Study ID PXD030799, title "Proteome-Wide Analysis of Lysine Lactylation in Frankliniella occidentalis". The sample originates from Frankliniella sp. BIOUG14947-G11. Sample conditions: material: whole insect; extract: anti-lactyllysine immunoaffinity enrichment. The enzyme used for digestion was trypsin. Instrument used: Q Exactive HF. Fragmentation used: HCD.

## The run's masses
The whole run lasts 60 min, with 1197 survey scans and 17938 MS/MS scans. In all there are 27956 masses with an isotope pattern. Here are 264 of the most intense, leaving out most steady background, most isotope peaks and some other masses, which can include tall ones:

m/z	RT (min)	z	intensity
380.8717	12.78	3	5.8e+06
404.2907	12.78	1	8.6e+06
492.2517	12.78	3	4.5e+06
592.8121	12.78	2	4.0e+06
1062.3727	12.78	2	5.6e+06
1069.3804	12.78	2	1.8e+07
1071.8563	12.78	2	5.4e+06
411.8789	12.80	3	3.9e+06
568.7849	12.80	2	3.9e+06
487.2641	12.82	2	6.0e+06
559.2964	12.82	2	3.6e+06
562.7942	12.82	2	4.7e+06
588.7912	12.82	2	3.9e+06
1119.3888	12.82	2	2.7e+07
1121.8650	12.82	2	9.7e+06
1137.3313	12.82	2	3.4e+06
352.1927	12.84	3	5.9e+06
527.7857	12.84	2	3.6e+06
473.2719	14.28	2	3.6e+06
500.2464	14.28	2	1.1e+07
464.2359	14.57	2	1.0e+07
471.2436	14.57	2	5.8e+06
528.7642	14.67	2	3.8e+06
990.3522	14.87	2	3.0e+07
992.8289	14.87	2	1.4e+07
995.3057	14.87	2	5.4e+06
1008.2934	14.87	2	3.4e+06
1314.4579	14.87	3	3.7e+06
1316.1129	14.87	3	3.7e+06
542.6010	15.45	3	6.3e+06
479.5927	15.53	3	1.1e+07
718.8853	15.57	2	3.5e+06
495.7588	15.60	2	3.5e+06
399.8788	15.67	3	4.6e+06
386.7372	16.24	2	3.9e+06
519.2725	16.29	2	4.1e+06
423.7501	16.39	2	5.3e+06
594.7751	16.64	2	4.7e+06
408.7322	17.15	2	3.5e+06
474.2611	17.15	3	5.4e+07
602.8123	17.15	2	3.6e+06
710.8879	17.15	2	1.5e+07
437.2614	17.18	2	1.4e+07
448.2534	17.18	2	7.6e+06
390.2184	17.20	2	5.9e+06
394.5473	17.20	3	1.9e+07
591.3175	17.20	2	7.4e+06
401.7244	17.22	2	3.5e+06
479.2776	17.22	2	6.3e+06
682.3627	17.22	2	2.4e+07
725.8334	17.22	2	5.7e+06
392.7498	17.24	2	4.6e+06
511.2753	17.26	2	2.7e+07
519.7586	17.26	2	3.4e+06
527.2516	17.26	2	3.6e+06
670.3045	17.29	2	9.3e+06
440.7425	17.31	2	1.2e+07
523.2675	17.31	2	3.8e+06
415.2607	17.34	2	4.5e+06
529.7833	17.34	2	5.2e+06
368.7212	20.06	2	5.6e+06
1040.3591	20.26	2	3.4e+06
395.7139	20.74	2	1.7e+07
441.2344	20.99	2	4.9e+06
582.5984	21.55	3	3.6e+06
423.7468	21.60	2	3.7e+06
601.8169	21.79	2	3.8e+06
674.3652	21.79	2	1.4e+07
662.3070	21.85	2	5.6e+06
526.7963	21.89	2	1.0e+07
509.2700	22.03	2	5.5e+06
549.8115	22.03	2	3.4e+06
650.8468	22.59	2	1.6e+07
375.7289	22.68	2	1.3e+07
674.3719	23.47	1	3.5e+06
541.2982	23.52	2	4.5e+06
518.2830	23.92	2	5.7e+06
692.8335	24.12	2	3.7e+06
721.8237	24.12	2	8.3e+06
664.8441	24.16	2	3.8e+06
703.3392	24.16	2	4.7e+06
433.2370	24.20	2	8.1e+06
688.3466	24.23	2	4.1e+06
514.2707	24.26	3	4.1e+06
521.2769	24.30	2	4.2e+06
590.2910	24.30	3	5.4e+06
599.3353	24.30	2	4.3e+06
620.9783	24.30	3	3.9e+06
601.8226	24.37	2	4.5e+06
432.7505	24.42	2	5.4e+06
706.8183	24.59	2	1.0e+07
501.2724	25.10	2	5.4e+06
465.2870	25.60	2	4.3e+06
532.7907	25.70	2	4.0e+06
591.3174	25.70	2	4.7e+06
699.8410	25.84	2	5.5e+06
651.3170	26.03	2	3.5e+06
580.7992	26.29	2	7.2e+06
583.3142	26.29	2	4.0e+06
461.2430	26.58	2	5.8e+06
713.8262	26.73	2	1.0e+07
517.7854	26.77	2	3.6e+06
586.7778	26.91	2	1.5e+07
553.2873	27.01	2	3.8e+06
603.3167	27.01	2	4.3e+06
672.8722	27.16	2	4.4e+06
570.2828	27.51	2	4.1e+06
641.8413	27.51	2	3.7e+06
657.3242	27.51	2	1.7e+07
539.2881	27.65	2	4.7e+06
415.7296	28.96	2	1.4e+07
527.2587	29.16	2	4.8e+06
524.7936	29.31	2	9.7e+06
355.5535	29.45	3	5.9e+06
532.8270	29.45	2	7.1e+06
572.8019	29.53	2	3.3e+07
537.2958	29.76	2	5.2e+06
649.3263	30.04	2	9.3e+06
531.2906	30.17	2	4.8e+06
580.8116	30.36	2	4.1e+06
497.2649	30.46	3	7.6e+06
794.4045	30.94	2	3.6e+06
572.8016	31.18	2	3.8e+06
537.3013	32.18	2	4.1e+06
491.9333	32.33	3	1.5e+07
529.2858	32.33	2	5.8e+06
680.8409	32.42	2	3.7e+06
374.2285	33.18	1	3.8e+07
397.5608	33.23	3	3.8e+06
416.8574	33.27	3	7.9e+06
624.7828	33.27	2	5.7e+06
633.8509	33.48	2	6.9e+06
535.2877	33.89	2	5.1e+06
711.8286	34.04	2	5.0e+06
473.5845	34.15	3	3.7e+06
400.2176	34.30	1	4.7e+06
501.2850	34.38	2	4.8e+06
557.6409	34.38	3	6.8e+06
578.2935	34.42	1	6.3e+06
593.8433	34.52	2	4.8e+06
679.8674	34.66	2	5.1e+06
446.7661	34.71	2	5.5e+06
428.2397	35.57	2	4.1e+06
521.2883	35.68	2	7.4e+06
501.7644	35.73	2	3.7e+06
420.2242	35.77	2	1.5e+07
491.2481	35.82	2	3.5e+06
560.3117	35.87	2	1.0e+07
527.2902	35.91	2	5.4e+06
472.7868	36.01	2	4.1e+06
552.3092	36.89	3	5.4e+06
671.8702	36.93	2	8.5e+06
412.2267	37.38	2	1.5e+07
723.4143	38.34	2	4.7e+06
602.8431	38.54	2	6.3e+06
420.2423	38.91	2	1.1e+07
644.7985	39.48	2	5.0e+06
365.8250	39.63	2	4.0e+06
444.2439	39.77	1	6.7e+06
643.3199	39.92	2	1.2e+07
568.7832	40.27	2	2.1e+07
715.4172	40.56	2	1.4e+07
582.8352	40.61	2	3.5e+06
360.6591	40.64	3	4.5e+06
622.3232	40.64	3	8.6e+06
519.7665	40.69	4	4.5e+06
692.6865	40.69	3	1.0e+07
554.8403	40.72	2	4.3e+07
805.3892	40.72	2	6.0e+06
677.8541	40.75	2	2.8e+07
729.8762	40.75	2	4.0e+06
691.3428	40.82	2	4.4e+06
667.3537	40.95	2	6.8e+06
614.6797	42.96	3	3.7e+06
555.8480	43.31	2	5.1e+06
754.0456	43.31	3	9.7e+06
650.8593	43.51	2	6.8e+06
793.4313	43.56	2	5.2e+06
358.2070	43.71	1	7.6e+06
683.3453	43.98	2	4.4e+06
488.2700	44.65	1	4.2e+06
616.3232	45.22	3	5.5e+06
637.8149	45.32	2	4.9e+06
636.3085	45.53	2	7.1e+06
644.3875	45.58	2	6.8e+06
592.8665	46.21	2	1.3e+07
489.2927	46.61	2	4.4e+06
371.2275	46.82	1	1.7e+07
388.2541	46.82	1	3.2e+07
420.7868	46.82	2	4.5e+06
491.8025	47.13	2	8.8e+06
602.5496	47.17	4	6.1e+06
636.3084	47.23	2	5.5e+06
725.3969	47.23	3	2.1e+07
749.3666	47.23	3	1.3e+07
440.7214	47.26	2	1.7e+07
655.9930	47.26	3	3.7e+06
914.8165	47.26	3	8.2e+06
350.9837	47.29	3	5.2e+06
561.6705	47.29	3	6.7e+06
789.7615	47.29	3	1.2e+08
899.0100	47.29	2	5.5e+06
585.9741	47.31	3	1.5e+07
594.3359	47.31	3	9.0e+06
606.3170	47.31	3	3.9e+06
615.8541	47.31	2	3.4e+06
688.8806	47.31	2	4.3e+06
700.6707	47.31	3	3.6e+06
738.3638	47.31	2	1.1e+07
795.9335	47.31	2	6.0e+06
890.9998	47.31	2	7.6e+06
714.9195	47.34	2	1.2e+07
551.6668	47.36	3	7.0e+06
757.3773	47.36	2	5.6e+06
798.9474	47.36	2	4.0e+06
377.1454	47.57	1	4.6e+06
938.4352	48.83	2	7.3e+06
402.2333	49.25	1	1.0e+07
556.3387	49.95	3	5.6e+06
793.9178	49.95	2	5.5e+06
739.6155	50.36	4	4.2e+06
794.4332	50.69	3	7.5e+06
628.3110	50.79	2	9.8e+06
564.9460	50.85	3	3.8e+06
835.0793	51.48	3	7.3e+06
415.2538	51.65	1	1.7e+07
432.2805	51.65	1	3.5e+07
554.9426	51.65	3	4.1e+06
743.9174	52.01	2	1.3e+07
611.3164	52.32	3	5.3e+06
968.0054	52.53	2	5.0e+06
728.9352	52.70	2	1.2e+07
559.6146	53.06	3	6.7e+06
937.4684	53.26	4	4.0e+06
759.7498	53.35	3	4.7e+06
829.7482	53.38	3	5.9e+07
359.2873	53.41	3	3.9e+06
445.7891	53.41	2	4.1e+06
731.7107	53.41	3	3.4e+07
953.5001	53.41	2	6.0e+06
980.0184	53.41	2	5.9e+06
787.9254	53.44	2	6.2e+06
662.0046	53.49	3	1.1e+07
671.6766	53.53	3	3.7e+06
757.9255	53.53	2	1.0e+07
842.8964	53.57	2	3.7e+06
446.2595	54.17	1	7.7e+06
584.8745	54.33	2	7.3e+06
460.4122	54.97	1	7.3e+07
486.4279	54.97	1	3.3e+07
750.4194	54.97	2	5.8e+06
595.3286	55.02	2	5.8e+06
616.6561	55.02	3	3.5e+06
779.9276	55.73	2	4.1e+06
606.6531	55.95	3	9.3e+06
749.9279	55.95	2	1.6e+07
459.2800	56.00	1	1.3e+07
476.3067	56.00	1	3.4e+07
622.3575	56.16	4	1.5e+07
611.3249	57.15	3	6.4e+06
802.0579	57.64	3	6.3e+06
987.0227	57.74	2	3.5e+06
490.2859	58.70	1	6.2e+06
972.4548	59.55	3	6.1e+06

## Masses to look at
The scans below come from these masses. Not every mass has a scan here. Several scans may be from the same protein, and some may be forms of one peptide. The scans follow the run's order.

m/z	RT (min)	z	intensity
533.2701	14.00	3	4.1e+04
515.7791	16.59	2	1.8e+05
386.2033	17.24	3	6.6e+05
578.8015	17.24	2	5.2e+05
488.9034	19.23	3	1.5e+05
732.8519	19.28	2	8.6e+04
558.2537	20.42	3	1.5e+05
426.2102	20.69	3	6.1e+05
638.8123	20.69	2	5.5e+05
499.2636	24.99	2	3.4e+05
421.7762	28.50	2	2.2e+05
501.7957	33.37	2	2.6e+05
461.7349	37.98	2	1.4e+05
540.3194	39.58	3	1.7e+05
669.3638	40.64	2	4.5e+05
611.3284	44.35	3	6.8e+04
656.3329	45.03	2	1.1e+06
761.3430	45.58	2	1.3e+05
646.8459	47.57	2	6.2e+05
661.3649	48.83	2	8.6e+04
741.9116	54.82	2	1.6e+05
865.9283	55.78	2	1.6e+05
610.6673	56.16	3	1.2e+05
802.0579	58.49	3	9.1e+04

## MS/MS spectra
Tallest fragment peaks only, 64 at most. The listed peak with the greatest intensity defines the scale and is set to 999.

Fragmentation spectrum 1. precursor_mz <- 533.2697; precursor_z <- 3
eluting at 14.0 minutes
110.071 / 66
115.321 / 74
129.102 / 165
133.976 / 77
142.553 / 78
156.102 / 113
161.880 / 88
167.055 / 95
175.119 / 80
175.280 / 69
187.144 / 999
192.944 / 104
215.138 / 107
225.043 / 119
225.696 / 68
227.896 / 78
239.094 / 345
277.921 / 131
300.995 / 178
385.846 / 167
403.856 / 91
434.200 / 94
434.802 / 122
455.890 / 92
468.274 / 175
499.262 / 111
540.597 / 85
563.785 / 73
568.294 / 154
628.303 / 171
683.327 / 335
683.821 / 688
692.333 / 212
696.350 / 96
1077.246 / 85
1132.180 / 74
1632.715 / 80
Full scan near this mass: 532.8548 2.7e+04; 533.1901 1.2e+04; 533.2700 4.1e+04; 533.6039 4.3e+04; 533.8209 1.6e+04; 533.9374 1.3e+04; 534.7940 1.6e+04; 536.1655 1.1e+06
Possible sequences: {"TIQEETK(+72.02)QHQQR": "85%"}
Protein: ATPase family AAA domain-containing protein 3A homolog (LOC113212148, A0A6J1SZ47, Frankliniella occidentalis)
Identified fragments: 110.071 -> Imm-H, 175.119 -> y1, 187.144 -> a2, 215.138 -> b2, 499.262 -> y7++, 563.785 -> y8++, 568.294 -> y4, 628.303 -> y9++, 683.327 -> y10-H2O++, 683.821 -> y10-NH3++, 692.333 -> y10++, 696.350 -> y5

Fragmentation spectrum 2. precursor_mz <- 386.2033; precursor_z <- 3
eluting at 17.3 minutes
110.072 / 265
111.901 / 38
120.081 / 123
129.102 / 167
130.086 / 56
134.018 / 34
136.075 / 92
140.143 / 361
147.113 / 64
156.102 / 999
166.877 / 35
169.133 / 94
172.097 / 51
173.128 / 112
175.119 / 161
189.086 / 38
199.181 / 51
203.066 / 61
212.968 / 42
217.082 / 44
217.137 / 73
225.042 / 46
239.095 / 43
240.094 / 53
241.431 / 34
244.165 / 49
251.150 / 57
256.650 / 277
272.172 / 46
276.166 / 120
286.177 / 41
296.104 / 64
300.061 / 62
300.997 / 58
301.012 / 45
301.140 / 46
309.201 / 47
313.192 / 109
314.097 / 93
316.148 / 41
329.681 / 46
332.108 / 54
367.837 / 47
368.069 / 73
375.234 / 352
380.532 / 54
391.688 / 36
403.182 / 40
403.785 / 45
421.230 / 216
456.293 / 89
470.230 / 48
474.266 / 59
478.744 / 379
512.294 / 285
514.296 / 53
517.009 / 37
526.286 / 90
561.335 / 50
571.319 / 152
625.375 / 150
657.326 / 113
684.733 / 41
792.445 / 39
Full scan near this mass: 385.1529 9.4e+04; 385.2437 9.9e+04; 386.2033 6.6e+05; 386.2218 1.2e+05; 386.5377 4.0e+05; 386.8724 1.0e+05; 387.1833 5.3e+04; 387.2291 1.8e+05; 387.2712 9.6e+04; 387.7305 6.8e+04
Possible sequences: {"K(+72.02)DSELHVTR": "90%"}
Protein: Electron transfer flavoprotein subunit beta (LOC113210262, A0A6J1SST6, Frankliniella occidentalis)
Identified fragments: 110.072 -> Imm-H, 173.128 -> a1, 175.119 -> y1, 256.650 -> y4++, 276.166 -> y2, 313.192 -> y5++, 314.097 -> internal-DSE-H2O, 316.148 -> b2, 332.108 -> internal-DSE, 375.234 -> y3, 380.532 -> p-NH3+++, 391.688 -> b6++, 403.182 -> b3, 421.230 -> y7++, 470.230 -> y8-NH3++, 478.744 -> y8++, 512.294 -> y4, 625.375 -> y5

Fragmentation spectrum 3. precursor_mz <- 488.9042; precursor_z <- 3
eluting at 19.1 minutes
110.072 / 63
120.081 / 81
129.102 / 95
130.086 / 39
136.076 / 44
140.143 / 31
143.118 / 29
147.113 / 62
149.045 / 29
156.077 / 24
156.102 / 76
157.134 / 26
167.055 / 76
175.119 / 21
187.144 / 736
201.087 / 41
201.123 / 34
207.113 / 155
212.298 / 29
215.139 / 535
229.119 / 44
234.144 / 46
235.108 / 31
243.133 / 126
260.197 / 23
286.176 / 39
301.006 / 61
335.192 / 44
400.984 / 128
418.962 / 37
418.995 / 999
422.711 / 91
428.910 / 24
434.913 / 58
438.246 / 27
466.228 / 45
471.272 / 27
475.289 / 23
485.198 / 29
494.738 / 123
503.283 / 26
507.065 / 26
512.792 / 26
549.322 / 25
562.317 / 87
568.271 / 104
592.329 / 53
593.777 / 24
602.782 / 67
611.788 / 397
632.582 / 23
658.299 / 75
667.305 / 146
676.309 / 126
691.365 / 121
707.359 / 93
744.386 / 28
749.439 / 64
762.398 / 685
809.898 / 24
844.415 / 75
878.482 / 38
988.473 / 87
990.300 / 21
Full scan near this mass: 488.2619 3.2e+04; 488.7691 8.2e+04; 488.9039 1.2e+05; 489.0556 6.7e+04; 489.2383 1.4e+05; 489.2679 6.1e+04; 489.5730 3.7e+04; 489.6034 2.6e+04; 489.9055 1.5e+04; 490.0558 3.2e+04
Possible sequences: {"LESFGSHDGK(+72.02)TSK": "90%"}
Protein: Peptidyl-prolyl cis-trans isomerase (LOC113205128, A0A482JL23, Frankliniella occidentalis)
Identified fragments: 110.072 -> Imm-H, 120.081 -> Imm-F, 129.102 -> y1-H2O, 130.086 -> y1-NH3, 147.113 -> y1, 215.139 -> a2, 234.144 -> y2, 243.133 -> b2, 335.192 -> y3, 422.711 -> y7++, 466.228 -> y8++, 494.738 -> y9++, 568.271 -> y10++, 592.329 -> y5, 602.782 -> y11-H2O++, 611.788 -> y11++, 667.305 -> y12-H2O++, 676.309 -> y12++, 707.359 -> y6, 844.415 -> y7, 988.473 -> y9

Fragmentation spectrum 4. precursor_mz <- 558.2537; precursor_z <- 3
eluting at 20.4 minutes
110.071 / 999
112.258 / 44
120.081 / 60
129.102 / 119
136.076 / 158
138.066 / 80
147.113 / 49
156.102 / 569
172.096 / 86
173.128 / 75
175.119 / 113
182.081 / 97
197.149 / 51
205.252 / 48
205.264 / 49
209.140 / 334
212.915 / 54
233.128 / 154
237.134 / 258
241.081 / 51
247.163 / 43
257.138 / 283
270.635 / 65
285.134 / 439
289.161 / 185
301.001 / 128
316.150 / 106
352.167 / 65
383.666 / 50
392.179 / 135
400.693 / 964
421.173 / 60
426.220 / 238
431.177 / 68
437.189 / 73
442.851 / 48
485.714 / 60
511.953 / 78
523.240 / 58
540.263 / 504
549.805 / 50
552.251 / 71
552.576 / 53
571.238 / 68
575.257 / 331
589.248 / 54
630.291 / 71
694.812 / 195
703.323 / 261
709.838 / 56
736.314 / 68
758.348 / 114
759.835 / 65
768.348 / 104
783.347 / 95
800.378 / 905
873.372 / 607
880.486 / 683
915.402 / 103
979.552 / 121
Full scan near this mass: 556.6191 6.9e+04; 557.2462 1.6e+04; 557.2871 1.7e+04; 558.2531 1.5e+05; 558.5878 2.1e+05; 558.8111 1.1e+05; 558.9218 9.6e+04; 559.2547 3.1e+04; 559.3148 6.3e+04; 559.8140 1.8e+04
Possible sequences: {"HFGTDK(+72.02)DPYNHNR": "75%"}
Protein: Acyl-CoA Delta-9 desaturase (LOC113212009, A0A9C6XB36, Frankliniella occidentalis), if the peptide is right
Identified fragments: 110.071 -> Imm-H, 120.081 -> Imm-F, 136.076 -> Imm-Y, 175.119 -> y1, 257.138 -> a2, 270.635 -> y4++, 285.134 -> b2, 289.161 -> y2, 316.150 -> internal-DK(+72.02), 352.167 -> y5++, 392.179 -> y6-NH3++, 400.693 -> y6++, 421.173 -> internal-FGTD, 426.220 -> y3, 431.177 -> internal-DK(+72.02)D, 437.189 -> b7++, 485.714 -> b8++, 523.240 -> y4-NH3, 540.263 -> y4, 552.251 -> p-H2O+++, 552.576 -> p-NH3+++, 694.812 -> y11++, 703.323 -> y5, 758.348 -> b6, 759.835 -> y12-NH3++, 768.348 -> y12++, 783.347 -> y6-NH3, 800.378 -> y6, 873.372 -> b7, 915.402 -> y7

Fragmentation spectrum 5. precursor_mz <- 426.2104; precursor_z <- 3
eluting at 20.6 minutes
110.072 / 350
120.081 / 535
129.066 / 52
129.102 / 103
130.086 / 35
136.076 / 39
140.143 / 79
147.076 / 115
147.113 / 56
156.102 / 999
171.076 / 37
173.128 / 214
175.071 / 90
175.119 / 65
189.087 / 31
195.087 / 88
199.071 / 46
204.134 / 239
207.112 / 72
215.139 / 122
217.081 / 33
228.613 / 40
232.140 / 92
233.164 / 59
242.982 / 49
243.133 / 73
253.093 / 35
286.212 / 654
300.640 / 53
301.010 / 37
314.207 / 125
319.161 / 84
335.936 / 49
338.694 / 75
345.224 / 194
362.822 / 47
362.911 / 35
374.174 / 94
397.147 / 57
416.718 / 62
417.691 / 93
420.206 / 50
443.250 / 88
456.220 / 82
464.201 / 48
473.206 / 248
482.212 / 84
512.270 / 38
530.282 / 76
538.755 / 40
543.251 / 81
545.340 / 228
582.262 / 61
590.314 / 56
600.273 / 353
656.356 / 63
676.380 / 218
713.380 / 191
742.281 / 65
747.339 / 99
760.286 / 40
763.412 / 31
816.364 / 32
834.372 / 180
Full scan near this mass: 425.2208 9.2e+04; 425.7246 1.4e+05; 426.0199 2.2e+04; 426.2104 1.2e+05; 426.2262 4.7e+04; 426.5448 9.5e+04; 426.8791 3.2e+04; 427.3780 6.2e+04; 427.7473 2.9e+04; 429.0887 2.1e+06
Possible sequences: {"K(+72.02)LESFGSHDGK": "90%"}
Protein: Peptidyl-prolyl cis-trans isomerase (LOC113205128, A0A482JL23, Frankliniella occidentalis)
Identified fragments: 110.072 -> Imm-H, 120.081 -> Imm-F, 129.102 -> y1-H2O, 130.086 -> y1-NH3, 147.113 -> y1, 173.128 -> a1, 189.087 -> internal-ES-CO, 199.071 -> internal-ES-H2O, 204.134 -> y2, 215.139 -> internal-LE-CO, 217.081 -> internal-ES, 228.613 -> y4++, 243.133 -> internal-LE, 253.093 -> internal-HD, 286.212 -> a2, 300.640 -> y6++, 314.207 -> b2, 319.161 -> y3, 374.174 -> y7++, 397.147 -> internal-GSHD, 417.691 -> y8++, 420.206 -> p-H2O+++, 443.250 -> b3, 456.220 -> y4, 473.206 -> y9-H2O++, 482.212 -> y9++, 512.270 -> b4-H2O, 530.282 -> b4, 538.755 -> y10++, 543.251 -> y5, 582.262 -> y6-H2O, 600.273 -> y6, 747.339 -> y7, 816.364 -> y8-H2O, 834.372 -> y8

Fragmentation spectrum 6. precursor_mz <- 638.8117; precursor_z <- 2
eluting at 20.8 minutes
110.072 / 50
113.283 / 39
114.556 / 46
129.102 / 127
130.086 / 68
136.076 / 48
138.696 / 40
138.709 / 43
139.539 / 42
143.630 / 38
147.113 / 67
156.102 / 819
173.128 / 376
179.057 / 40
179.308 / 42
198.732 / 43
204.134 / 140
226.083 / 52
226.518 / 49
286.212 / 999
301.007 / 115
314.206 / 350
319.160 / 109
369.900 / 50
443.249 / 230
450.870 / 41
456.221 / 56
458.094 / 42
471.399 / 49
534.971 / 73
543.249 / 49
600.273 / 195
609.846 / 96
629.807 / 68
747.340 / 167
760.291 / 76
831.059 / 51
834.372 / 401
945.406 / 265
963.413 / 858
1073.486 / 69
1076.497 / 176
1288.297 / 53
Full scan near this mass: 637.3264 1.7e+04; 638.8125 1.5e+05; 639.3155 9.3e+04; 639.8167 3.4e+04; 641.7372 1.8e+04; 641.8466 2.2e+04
The same neutral mass as scan 5, at another charge and at about the same time. Shared peaks include that scan's y1, y2, y3, y4, y5, y6, y7 and y8.
Possible sequences: {"K(+72.02)LESFGSHDGK": "90%"}
Protein: Peptidyl-prolyl cis-trans isomerase (LOC113205128, A0A482JL23, Frankliniella occidentalis)
Identified fragments: 110.072 -> Imm-H, 129.102 -> y1-H2O, 130.086 -> y1-NH3, 147.113 -> y1, 173.128 -> a1, 204.134 -> y2, 286.212 -> a2, 314.206 -> b2, 319.160 -> y3, 443.249 -> b3, 456.221 -> y4, 543.249 -> y5, 600.273 -> y6, 629.807 -> p-H2O++, 747.340 -> y7, 834.372 -> y8, 945.406 -> y9-H2O, 963.413 -> y9, 1073.486 -> b9, 1076.497 -> y10

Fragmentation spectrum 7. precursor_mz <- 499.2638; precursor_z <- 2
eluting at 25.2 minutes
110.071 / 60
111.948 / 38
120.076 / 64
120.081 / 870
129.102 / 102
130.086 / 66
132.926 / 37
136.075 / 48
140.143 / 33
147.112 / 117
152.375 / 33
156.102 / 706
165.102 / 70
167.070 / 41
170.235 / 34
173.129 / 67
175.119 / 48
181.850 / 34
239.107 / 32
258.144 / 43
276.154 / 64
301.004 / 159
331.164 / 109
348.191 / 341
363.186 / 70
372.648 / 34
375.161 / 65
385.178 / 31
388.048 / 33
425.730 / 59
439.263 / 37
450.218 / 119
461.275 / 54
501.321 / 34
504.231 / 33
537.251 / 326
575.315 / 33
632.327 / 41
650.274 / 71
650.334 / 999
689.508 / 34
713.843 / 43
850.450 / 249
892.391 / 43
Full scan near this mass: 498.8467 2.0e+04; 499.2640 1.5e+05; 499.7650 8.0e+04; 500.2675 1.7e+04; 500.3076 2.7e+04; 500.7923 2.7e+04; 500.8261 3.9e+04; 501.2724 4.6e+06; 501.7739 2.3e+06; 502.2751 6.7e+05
Possible sequences: {"FK(+72.02)LSSSEK": "90%"}
Protein: Fatty acid-binding protein, muscle (LOC113201967, A0A6J1RYX2, Frankliniella occidentalis)
Identified fragments: 120.081 -> Imm-F, 129.102 -> y1-H2O, 130.086 -> y1-NH3, 147.112 -> y1, 258.144 -> y2-H2O, 276.154 -> y2, 331.164 -> b2-NH3, 348.191 -> b2, 363.186 -> y3, 425.730 -> y7++, 450.218 -> y4, 461.275 -> b3, 537.251 -> y5, 632.327 -> y6-H2O, 650.334 -> y6, 850.450 -> y7

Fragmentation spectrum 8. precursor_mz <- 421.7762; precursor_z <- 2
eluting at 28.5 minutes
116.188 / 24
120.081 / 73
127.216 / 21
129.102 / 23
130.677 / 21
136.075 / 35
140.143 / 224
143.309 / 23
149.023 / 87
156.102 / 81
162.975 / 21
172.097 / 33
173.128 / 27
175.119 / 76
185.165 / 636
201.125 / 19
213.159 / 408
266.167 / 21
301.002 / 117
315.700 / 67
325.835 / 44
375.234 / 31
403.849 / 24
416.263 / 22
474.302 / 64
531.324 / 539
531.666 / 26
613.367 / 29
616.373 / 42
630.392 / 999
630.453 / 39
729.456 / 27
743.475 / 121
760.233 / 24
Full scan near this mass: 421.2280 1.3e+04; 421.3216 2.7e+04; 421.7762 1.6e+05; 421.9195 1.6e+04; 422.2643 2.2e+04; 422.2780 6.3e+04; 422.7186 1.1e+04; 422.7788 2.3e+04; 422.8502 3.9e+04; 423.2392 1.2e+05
Possible sequences: {"VLVGVK(+72.02)R": "90%"}
Protein: Electron transfer flavoprotein subunit beta (LOC113210262, A0A6J1SST6, Frankliniella occidentalis)
Identified fragments: 175.119 -> y1, 185.165 -> a2, 213.159 -> b2, 266.167 -> y4++, 315.700 -> y5++, 375.234 -> y2, 474.302 -> y3, 531.324 -> y4, 613.367 -> y5-NH3, 630.392 -> y5, 743.475 -> y6

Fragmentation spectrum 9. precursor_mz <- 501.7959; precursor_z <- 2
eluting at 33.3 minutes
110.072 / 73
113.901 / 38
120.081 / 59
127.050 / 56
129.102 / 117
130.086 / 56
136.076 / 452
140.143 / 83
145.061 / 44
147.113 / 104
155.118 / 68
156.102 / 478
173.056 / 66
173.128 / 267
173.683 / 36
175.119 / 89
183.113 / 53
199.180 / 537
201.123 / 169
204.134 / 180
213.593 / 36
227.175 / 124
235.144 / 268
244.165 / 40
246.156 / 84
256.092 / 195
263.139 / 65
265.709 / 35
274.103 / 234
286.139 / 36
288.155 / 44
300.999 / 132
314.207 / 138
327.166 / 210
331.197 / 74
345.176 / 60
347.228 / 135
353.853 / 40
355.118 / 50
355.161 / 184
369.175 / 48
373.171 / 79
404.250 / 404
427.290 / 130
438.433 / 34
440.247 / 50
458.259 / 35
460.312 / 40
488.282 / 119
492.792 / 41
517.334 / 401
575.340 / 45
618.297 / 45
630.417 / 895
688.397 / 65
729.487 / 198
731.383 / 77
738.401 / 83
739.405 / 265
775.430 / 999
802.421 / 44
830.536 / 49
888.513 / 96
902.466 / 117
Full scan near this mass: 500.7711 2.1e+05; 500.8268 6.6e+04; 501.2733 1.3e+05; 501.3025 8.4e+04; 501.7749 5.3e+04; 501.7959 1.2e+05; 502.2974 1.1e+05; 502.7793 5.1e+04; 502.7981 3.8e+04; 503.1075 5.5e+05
Possible sequences: {"GDTVLLK(+72.02)GK": "90%"}
Protein: vesicle-fusing ATPase (LOC113205725, A0A6J1S871, Frankliniella occidentalis)
Identified fragments: 129.102 -> y1-H2O, 130.086 -> y1-NH3, 145.061 -> a2, 147.113 -> y1, 173.056 -> b2, 204.134 -> y2, 256.092 -> b3-H2O, 274.103 -> b3, 314.207 -> internal-TVL, 345.176 -> a4, 355.161 -> b4-H2O, 373.171 -> b4, 404.250 -> y3, 427.290 -> internal-LLK(+72.02), 492.792 -> p-H2O++, 517.334 -> y4, 630.417 -> y5, 729.487 -> y6, 830.536 -> y7

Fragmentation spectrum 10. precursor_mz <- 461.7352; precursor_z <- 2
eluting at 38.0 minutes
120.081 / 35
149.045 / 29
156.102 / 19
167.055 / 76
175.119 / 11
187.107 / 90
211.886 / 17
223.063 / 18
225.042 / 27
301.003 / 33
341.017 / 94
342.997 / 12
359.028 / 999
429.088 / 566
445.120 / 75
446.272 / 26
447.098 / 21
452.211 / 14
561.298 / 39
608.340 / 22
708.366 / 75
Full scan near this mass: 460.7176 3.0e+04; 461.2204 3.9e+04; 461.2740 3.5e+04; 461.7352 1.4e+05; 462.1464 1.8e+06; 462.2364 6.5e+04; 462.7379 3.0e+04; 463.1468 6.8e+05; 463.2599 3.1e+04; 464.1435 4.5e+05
Possible sequences: {"DVFDK(+72.02)AR": "40%"}
Protein: vesicle-fusing ATPase (LOC113205725, A0A6J1S871, Frankliniella occidentalis), if the peptide is right
Identified fragments: 120.081 -> Imm-F, 175.119 -> y1, 187.107 -> a2, 446.272 -> y3, 561.298 -> y4, 708.366 -> y5

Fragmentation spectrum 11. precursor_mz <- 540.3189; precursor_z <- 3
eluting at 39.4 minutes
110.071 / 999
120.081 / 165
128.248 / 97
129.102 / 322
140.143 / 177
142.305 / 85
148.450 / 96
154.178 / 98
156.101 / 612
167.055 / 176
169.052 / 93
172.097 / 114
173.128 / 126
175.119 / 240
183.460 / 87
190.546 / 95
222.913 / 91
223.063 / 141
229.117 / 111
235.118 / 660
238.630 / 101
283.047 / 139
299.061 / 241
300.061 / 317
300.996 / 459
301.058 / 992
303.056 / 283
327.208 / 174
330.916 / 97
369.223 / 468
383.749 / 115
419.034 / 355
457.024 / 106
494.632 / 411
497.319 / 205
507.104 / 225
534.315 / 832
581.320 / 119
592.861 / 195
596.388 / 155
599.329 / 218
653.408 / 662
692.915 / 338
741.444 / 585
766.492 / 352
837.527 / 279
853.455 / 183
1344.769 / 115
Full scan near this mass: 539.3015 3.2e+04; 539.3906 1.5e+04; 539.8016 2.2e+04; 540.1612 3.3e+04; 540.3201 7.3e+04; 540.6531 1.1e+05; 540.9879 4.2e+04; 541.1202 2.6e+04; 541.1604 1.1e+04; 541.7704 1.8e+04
Possible sequences: {"HPSLFK(+72.02)AIGVKPPR": "90%"}
Protein: vesicle-fusing ATPase (LOC113205725, A0A6J1S871, Frankliniella occidentalis)
Identified fragments: 110.071 -> Imm-H, 120.081 -> Imm-F, 175.119 -> y1, 235.118 -> b2, 327.208 -> y6++, 369.223 -> y3, 383.749 -> y7++, 494.632 -> y13+++, 497.319 -> y4, 534.315 -> p-H2O+++, 592.861 -> y10++, 596.388 -> y5, 653.408 -> y6, 692.915 -> y12++, 741.444 -> y13++, 766.492 -> y7, 837.527 -> y8, 853.455 -> b7

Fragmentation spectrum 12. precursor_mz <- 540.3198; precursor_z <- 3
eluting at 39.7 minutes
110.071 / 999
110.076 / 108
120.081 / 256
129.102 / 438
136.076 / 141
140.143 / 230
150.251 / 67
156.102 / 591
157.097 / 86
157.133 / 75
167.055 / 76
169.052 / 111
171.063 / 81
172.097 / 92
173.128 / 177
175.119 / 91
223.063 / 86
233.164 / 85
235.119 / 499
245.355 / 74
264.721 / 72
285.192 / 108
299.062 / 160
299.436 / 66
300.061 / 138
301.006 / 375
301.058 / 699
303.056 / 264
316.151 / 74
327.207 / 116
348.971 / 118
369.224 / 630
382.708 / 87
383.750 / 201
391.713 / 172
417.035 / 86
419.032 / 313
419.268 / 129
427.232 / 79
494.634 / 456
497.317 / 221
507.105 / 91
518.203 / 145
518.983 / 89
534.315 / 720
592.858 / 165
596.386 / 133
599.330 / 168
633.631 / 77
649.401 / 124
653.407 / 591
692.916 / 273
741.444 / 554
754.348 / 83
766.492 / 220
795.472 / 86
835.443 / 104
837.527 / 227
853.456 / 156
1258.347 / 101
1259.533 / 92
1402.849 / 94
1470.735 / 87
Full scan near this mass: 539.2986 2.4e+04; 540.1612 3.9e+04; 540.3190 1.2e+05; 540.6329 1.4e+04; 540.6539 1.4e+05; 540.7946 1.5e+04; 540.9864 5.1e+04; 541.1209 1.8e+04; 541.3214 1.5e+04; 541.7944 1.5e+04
The same precursor as scan 11 and at about the same time. The peaks in common include that scan's y6++, y7, y7++, y8, y10++, y12++, y13++ and y13+++.
Possible sequences: {"HPSLFK(+72.02)AIGVKPPR": "85%"}
Protein: vesicle-fusing ATPase (LOC113205725, A0A6J1S871, Frankliniella occidentalis)
Identified fragments: 110.071 -> Imm-H, 120.081 -> Imm-F, 129.102 -> internal-GV-CO, 157.097 -> internal-GV, 175.119 -> y1, 235.119 -> b2, 285.192 -> internal-GVK, 327.207 -> y6++, 369.224 -> y3, 382.708 -> b6-H2O++, 383.750 -> y7++, 391.713 -> b6++, 419.268 -> y8++, 427.232 -> b7++, 494.634 -> y13+++, 497.317 -> y4, 534.315 -> p-H2O+++, 592.858 -> y10++, 596.386 -> y5, 649.401 -> y11++, 653.407 -> y6, 692.916 -> y12++, 741.444 -> y13++, 766.492 -> y7, 835.443 -> b7-H2O, 837.527 -> y8, 853.456 -> b7

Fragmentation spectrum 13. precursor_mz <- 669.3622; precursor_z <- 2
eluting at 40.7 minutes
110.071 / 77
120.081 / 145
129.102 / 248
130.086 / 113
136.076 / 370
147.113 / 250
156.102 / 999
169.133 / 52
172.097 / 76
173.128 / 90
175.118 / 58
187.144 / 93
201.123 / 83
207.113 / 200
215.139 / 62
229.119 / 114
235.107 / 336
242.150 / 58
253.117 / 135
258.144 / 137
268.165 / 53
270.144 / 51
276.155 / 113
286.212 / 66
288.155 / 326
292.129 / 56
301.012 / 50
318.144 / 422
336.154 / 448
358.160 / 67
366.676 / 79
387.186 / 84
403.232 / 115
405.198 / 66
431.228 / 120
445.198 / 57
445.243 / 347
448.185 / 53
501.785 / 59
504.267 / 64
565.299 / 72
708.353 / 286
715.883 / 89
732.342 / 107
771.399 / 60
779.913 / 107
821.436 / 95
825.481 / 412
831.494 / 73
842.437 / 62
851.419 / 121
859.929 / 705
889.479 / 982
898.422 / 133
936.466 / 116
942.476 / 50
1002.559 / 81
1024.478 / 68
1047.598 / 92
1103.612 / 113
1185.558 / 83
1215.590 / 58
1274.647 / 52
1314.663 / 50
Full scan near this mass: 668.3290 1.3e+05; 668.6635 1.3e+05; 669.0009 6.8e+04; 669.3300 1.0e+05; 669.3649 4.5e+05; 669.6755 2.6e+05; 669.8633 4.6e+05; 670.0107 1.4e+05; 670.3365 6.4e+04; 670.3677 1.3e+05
Possible sequences: {"YATLPNIM(+15.99)K(+72.02)AK": "90%"}
Protein: Electron transfer flavoprotein subunit beta (LOC113210262, A0A6J1SST6, Frankliniella occidentalis)
Identified fragments: 129.102 -> y1-H2O, 130.086 -> y1-NH3, 136.076 -> Imm-Y, 147.113 -> y1, 201.123 -> y2-NH3, 207.113 -> a2, 235.107 -> b2, 318.144 -> b3-H2O, 336.154 -> b3, 431.228 -> b4-H2O, 445.243 -> y7++, 501.785 -> y8++, 565.299 -> y4, 825.481 -> y7-CH4SO, 889.479 -> y7, 1002.559 -> y8, 1103.612 -> y9

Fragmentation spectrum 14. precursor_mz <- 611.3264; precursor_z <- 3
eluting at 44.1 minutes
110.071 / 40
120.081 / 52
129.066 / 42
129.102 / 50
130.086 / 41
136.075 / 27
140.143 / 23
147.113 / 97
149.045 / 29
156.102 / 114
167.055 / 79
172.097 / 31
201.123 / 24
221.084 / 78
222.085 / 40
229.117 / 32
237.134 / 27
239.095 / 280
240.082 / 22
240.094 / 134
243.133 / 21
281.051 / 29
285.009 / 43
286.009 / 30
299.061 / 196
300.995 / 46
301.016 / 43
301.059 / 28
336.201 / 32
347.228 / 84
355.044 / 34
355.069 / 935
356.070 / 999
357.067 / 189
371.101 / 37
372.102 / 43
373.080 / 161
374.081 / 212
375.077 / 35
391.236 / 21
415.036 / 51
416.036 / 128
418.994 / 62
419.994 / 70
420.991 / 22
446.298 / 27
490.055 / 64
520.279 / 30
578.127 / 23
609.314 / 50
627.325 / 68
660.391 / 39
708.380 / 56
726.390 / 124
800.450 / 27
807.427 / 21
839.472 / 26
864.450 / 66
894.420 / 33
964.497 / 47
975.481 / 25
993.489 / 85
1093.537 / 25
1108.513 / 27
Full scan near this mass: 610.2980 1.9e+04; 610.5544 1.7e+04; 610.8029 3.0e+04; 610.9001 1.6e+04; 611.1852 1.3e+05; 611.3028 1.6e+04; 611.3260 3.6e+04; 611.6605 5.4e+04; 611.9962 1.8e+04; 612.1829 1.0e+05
Possible sequences: {"HVVFGSVIEGM(+15.99)DVVK(+72.02)K": "90%"}
Protein: Peptidyl-prolyl cis-trans isomerase (LOC113205128, A0A482JL23, Frankliniella occidentalis)
Identified fragments: 110.071 -> Imm-H, 120.081 -> Imm-F, 129.102 -> y1-H2O, 130.086 -> y1-NH3, 147.113 -> y1, 237.134 -> b2, 336.201 -> b3, 347.228 -> y2, 446.298 -> y3, 609.314 -> b6-H2O, 627.325 -> b6, 660.391 -> y5, 708.380 -> b7-H2O, 726.390 -> b7, 800.450 -> y7-CH4SO, 807.427 -> y6, 839.472 -> b8, 864.450 -> y7, 975.481 -> y8-H2O, 993.489 -> y8

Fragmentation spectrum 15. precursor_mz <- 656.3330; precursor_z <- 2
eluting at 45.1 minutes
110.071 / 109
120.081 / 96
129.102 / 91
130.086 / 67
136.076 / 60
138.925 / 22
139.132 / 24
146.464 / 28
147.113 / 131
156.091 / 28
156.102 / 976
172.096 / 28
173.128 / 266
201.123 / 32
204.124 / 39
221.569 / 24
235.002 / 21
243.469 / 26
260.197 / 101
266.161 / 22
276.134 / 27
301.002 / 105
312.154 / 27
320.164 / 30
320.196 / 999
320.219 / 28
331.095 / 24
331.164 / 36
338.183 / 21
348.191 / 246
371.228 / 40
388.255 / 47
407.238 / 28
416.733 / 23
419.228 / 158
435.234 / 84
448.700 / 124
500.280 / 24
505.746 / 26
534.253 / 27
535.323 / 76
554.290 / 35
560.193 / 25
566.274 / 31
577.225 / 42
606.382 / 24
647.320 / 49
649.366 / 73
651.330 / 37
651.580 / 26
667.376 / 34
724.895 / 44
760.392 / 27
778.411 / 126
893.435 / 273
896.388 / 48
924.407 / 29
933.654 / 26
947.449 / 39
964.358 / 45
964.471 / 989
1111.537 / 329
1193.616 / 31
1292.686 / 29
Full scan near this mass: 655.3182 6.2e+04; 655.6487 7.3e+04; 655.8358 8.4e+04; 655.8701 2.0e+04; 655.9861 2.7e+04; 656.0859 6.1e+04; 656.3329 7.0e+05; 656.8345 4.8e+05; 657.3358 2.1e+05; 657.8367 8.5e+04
Possible sequences: {"K(+72.02)FADENFQLK": "90%"}
Protein: Peptidyl-prolyl cis-trans isomerase (LOC113205128, A0A482JL23, Frankliniella occidentalis)
Identified fragments: 120.081 -> Imm-F, 129.102 -> y1-H2O, 130.086 -> y1-NH3, 147.113 -> y1, 173.128 -> a1, 260.197 -> y2, 276.134 -> internal-FQ, 320.196 -> a2, 331.164 -> b2-NH3, 348.191 -> b2, 371.228 -> y3-NH3, 388.255 -> y3, 419.228 -> b3, 534.253 -> b4, 535.323 -> y4, 647.320 -> p-H2O++, 649.366 -> y5, 760.392 -> y6-H2O, 778.411 -> y6, 893.435 -> y7, 924.407 -> b7, 947.449 -> y8-NH3, 964.471 -> y8, 1111.537 -> y9

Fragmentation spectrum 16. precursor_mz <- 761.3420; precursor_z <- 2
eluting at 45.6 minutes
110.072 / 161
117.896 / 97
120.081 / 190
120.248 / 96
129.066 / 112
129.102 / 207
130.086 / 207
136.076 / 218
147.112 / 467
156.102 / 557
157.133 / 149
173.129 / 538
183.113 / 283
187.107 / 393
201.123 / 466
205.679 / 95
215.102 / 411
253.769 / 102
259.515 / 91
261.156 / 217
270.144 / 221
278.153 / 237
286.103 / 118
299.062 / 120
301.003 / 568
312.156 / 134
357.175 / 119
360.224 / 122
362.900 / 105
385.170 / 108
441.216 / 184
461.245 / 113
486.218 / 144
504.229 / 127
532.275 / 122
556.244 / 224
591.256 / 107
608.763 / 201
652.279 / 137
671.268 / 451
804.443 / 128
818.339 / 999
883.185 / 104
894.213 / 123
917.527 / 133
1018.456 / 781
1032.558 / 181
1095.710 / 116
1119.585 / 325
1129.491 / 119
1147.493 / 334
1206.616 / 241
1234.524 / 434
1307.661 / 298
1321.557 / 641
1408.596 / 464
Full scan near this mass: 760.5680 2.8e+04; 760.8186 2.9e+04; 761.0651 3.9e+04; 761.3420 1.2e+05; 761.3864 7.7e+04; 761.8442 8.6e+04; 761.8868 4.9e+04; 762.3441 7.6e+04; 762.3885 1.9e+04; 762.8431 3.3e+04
Possible sequences: {"LSSSEK(+72.02)FDDYMK": "90%"}
Protein: Fatty acid-binding protein, muscle (LOC113201967, A0A6J1RYX2, Frankliniella occidentalis)
Identified fragments: 120.081 -> Imm-F, 129.102 -> y1-H2O, 130.086 -> y1-NH3, 136.076 -> Imm-Y, 147.112 -> y1, 173.129 -> a2, 183.113 -> b2-H2O, 201.123 -> b2, 270.144 -> b3-H2O, 278.153 -> y2, 357.175 -> b4-H2O, 441.216 -> y3, 486.218 -> b5-H2O, 504.229 -> b5, 556.244 -> y4, 608.763 -> y9-H2O++, 652.279 -> y10-H2O++, 671.268 -> y5, 818.339 -> y6, 1018.456 -> y7, 1129.491 -> y8-H2O, 1147.493 -> y8, 1234.524 -> y9, 1321.557 -> y10, 1408.596 -> y11

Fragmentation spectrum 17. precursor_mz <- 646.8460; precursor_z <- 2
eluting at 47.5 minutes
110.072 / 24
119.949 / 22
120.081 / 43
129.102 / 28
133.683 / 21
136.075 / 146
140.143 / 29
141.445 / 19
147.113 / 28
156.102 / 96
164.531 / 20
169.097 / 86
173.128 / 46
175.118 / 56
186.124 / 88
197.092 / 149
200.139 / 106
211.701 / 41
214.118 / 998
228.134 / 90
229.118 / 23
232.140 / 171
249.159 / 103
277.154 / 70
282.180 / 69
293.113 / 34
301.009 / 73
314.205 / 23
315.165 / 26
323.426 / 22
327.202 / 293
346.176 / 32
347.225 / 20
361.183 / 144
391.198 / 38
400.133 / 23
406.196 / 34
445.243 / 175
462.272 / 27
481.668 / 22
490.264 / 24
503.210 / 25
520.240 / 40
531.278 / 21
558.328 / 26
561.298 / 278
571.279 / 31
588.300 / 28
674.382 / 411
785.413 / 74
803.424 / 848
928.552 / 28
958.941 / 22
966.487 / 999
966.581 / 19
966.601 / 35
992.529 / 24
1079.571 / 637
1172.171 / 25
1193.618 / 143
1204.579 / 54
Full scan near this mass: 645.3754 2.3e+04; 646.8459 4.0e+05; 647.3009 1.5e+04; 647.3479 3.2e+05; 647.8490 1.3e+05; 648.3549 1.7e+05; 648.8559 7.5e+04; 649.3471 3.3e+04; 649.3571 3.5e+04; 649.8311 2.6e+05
Possible sequences: {"VNLYELK(+72.02)EGR": "90%"}
Protein: Proteasome subunit beta (LOC113205742, A0A9C6XTV8, Frankliniella occidentalis)
Identified fragments: 136.075 -> Imm-Y, 175.118 -> y1, 186.124 -> a2, 197.092 -> b2-NH3, 200.139 -> internal-NL-CO, 214.118 -> b2, 228.134 -> internal-NL, 232.140 -> y2, 249.159 -> internal-LY-CO, 277.154 -> internal-LY, 293.113 -> internal-YE, 314.205 -> internal-LK(+72.02), 327.202 -> b3, 361.183 -> y3, 391.198 -> internal-NLY, 406.196 -> internal-LYE, 462.272 -> a4, 490.264 -> b4, 520.240 -> internal-NLYE, 531.278 -> b8++, 561.298 -> y4, 588.300 -> y9-H2O++, 674.382 -> y5, 785.413 -> y6-H2O, 803.424 -> y6, 966.487 -> y7, 1079.571 -> y8, 1193.618 -> y9

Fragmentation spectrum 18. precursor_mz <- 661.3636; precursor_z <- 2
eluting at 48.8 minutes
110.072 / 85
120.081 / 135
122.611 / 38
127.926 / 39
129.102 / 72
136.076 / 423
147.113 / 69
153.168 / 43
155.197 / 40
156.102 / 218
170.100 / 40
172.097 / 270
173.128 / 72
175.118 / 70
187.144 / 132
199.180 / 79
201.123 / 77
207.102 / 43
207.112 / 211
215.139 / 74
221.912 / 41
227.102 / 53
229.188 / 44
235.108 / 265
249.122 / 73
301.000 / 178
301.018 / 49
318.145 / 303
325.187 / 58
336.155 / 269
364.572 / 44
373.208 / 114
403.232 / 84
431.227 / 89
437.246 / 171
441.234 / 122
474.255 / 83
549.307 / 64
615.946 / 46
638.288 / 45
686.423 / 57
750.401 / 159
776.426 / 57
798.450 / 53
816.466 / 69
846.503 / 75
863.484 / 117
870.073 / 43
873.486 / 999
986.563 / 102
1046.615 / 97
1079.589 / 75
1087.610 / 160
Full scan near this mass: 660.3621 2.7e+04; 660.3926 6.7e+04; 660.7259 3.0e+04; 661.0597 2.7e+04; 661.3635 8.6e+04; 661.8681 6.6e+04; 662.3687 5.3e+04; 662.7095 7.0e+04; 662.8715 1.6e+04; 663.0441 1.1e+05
Against scan 13, this peptide measures about 16.00 Da lighter. Shared peaks include that scan's b2, b3 and y1. Shifted by that mass, divided by the ion's charge: that scan's y4 to 549.307, y7 to 873.486, y7++ to 437.246, y8 to 986.563, y9 to 1087.610.
Possible sequences: {"YATLPNIMK(+72.02)AK": "90%"}
Protein: Electron transfer flavoprotein subunit beta (LOC113210262, A0A6J1SST6, Frankliniella occidentalis)
Identified fragments: 129.102 -> y1-H2O, 136.076 -> Imm-Y, 147.113 -> y1, 187.144 -> internal-TL-CO, 201.123 -> y2-NH3, 207.112 -> a2, 215.139 -> internal-TL, 235.108 -> b2, 318.145 -> b3-H2O, 325.187 -> internal-LPN, 336.155 -> b3, 431.227 -> b4-H2O, 437.246 -> y7++, 549.307 -> y4, 776.426 -> y6, 873.486 -> y7, 986.563 -> y8, 1087.610 -> y9

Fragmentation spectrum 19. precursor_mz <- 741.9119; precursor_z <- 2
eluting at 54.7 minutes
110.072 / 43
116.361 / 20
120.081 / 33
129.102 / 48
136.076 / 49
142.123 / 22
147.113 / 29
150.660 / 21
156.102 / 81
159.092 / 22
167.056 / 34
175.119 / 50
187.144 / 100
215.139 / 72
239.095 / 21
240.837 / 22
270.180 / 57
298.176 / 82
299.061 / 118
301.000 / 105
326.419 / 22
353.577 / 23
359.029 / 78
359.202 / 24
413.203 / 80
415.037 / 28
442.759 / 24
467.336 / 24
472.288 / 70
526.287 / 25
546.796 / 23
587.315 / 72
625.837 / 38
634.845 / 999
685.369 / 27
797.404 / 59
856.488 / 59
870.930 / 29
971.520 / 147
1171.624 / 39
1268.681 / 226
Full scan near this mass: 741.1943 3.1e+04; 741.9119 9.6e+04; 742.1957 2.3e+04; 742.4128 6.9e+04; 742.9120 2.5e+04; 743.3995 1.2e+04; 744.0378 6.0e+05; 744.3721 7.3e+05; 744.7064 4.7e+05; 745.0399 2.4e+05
Possible sequences: {"ITPK(+72.02)DLGVDISPR": "90%"}
Protein: Electron transfer flavoprotein subunit beta (LOC113210262, A0A6J1SST6, Frankliniella occidentalis)
Identified fragments: 175.119 -> y1, 187.144 -> a2, 215.139 -> b2, 270.180 -> internal-LGV, 298.176 -> internal-PK(+72.02), 359.202 -> y3, 413.203 -> internal-PK(+72.02)D, 472.288 -> y4, 526.287 -> internal-PK(+72.02)DL, 587.315 -> y5, 625.837 -> y11-H2O++, 634.845 -> y11++, 685.369 -> y12++, 856.488 -> y8, 971.520 -> y9, 1171.624 -> y10, 1268.681 -> y11

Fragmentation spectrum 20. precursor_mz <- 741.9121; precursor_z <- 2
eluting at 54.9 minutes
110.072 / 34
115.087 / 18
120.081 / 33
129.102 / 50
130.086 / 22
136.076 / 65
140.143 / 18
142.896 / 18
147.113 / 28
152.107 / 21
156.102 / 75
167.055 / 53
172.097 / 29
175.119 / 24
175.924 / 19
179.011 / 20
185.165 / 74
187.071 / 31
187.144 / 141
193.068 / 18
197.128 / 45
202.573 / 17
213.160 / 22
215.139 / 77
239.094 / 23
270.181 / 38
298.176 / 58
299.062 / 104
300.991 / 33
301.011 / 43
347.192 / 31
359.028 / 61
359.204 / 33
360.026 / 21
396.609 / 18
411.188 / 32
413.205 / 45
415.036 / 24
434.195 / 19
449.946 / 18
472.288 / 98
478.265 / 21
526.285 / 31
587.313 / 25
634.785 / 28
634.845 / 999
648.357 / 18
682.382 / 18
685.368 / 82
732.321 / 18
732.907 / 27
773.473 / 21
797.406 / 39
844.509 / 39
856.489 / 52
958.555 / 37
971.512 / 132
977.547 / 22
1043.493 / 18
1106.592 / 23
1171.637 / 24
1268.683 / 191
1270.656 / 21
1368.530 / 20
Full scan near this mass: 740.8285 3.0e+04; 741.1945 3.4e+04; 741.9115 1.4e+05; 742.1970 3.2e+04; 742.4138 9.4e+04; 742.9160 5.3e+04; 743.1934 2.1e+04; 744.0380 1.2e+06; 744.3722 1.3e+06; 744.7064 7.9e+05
Same precursor as scan 19 and at about the same time. Recurring here: that scan's y4, y5, y8, y9, y10, y11, y11++ and y12++.
Possible sequences: {"ITPK(+72.02)DLGVDISPR": "90%"}
Protein: Electron transfer flavoprotein subunit beta (LOC113210262, A0A6J1SST6, Frankliniella occidentalis)
Identified fragments: 175.119 -> y1, 187.144 -> a2, 197.128 -> b2-H2O, 215.139 -> b2, 270.181 -> internal-LGV, 298.176 -> internal-PK(+72.02), 359.204 -> y3, 413.205 -> internal-PK(+72.02)D, 472.288 -> y4, 526.285 -> internal-PK(+72.02)DL, 587.313 -> y5, 634.845 -> y11++, 685.368 -> y12++, 732.907 -> p-H2O++, 856.489 -> y8, 971.512 -> y9, 1171.637 -> y10, 1268.683 -> y11

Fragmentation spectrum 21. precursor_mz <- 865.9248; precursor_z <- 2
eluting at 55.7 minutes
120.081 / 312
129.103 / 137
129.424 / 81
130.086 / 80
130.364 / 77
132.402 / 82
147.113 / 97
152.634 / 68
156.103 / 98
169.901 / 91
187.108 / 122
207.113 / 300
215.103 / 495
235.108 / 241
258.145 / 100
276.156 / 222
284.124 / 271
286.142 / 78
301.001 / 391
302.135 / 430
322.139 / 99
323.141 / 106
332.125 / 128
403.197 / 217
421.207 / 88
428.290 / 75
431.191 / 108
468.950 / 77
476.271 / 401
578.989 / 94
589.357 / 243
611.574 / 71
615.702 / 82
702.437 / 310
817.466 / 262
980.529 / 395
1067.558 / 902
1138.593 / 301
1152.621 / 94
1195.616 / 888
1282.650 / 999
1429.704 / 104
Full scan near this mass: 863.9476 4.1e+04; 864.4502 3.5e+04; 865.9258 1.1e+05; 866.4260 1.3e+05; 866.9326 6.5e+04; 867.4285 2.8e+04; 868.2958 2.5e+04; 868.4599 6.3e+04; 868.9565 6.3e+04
Possible sequences: {"VDSFSGASYDLLK(+72.02)EK": "90%"}
Protein: Thioredoxin (LOC113203424, A0A6J1S3Y5, Frankliniella occidentalis)
Identified fragments: 120.081 -> Imm-F, 129.103 -> y1-H2O, 130.086 -> y1-NH3, 147.113 -> y1, 187.108 -> a2, 207.113 -> internal-SF-CO, 215.103 -> b2, 235.108 -> internal-SF, 258.145 -> y2-H2O, 276.156 -> y2, 284.124 -> b3-H2O, 302.135 -> b3, 322.139 -> internal-SFS, 431.191 -> b4-H2O, 476.271 -> y3, 589.357 -> y4, 702.437 -> y5, 817.466 -> y6, 980.529 -> y7, 1067.558 -> y8, 1138.593 -> y9, 1195.616 -> y10, 1282.650 -> y11

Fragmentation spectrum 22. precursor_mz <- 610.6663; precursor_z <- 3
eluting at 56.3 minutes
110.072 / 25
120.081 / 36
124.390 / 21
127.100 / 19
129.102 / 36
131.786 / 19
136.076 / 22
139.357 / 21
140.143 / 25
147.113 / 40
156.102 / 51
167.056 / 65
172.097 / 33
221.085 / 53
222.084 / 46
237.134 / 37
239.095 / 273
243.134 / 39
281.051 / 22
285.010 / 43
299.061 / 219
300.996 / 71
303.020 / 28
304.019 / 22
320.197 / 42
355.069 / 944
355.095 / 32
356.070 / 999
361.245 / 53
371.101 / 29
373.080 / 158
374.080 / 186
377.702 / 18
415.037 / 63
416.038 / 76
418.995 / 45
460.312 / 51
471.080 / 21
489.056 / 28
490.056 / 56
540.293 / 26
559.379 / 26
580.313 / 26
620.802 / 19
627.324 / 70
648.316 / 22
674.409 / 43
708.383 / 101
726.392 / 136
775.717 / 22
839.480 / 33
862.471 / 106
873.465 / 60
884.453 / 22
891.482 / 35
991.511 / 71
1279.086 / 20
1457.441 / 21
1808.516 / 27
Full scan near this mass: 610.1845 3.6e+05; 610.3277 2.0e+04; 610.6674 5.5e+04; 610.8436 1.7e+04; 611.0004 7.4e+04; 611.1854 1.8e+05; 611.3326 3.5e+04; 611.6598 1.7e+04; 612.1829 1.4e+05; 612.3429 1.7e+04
Against scan 14, the neutral mass is about 1.98 Da lighter. Recurring here: scan 14's b2, b6, b7, b8 and y1. Shifted by that mass: that scan's y7 to 862.471, y8 to 991.511.
Possible sequences: {"HVVFGSVIEGMDVVK(+86.04)K": "90%"}
Protein: Peptidyl-prolyl cis-trans isomerase (LOC113205128, A0A482JL23, Frankliniella occidentalis)
Identified fragments: 110.072 -> Imm-H, 120.081 -> Imm-F, 129.102 -> y1-H2O, 147.113 -> y1, 237.134 -> b2, 361.245 -> y2, 460.312 -> y3, 540.293 -> b5, 559.379 -> y4, 627.324 -> b6, 674.409 -> y5, 708.383 -> b7-H2O, 726.392 -> b7, 839.480 -> b8, 862.471 -> y7, 991.511 -> y8

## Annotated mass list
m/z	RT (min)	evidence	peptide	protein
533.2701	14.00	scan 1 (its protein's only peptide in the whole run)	TIQEETK(+72.02)QHQQR	ATPase family AAA domain-containing protein 3A homolog (A0A6J1SZ47) (rests on one peptide)
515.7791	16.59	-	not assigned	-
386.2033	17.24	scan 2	K(+72.02)DSELHVTR	Electron transfer flavoprotein subunit beta (A0A6J1SST6)
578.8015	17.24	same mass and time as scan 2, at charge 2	K(+72.02)DSELHVTR	Electron transfer flavoprotein subunit beta (A0A6J1SST6)
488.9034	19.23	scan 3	LESFGSHDGK(+72.02)TSK	Peptidyl-prolyl cis-trans isomerase (A0A482JL23)
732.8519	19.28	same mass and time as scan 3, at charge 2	LESFGSHDGK(+72.02)TSK	Peptidyl-prolyl cis-trans isomerase (A0A482JL23)
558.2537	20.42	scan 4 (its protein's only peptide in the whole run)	HFGTDK(+72.02)DPYNHNR (uncertain)	Acyl-CoA Delta-9 desaturase (A0A9C6XB36), if the peptide is right (rests on one peptide)
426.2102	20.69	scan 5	K(+72.02)LESFGSHDGK	Peptidyl-prolyl cis-trans isomerase (A0A482JL23)
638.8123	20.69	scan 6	K(+72.02)LESFGSHDGK	Peptidyl-prolyl cis-trans isomerase (A0A482JL23)
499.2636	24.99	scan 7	FK(+72.02)LSSSEK	Fatty acid-binding protein, muscle (A0A6J1RYX2)
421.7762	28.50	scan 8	VLVGVK(+72.02)R	Electron transfer flavoprotein subunit beta (A0A6J1SST6)
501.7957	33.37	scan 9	GDTVLLK(+72.02)GK	vesicle-fusing ATPase (A0A6J1S871)
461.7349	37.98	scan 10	DVFDK(+72.02)AR (only a guess)	vesicle-fusing ATPase (A0A6J1S871), if the peptide is right
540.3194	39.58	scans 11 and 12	HPSLFK(+72.02)AIGVKPPR	vesicle-fusing ATPase (A0A6J1S871)
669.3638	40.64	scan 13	YATLPNIM(+15.99)K(+72.02)AK	Electron transfer flavoprotein subunit beta (A0A6J1SST6)
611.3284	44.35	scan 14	HVVFGSVIEGM(+15.99)DVVK(+72.02)K	Peptidyl-prolyl cis-trans isomerase (A0A482JL23)
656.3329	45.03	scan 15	K(+72.02)FADENFQLK	Peptidyl-prolyl cis-trans isomerase (A0A482JL23)
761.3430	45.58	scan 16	LSSSEK(+72.02)FDDYMK	Fatty acid-binding protein, muscle (A0A6J1RYX2)
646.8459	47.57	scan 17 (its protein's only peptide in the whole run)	VNLYELK(+72.02)EGR	Proteasome subunit beta (A0A9C6XTV8) (rests on one peptide)
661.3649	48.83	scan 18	YATLPNIMK(+72.02)AK	Electron transfer flavoprotein subunit beta (A0A6J1SST6)
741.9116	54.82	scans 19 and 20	ITPK(+72.02)DLGVDISPR	Electron transfer flavoprotein subunit beta (A0A6J1SST6)
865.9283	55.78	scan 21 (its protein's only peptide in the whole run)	VDSFSGASYDLLK(+72.02)EK	Thioredoxin (A0A6J1S3Y5) (rests on one peptide)
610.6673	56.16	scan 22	HVVFGSVIEGMDVVK(+86.04)K	Peptidyl-prolyl cis-trans isomerase (A0A482JL23)
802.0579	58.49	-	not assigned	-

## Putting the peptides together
- Scans 2, 8, 13, 18, 19 and 20: 4 peptides of Electron transfer flavoprotein subunit beta (LOC113210262, A0A6J1SST6, Frankliniella occidentalis). These scans cover residues 4-10, 154-162, 190-200 and 207-219 of its 253 residues.
- Scans 3, 5, 6, 14, 15 and 22: 4 peptides of Peptidyl-prolyl cis-trans isomerase (LOC113205128, A0A482JL23, Frankliniella occidentalis). These scans cover residues 122-131 and 166-194 of its 205 residues.
- Scans 7 and 16: 2 peptides of Fatty acid-binding protein, muscle (LOC113201967, A0A6J1RYX2, Frankliniella occidentalis). These scans cover residues 11-24 of its 136 residues.
- Scans 9, 11 and 12: 2 peptides of vesicle-fusing ATPase (LOC113205725, A0A6J1S871, Frankliniella occidentalis). These scans cover residues 52-60 and 224-237 of its 804 residues. Scan 10 may belong here too.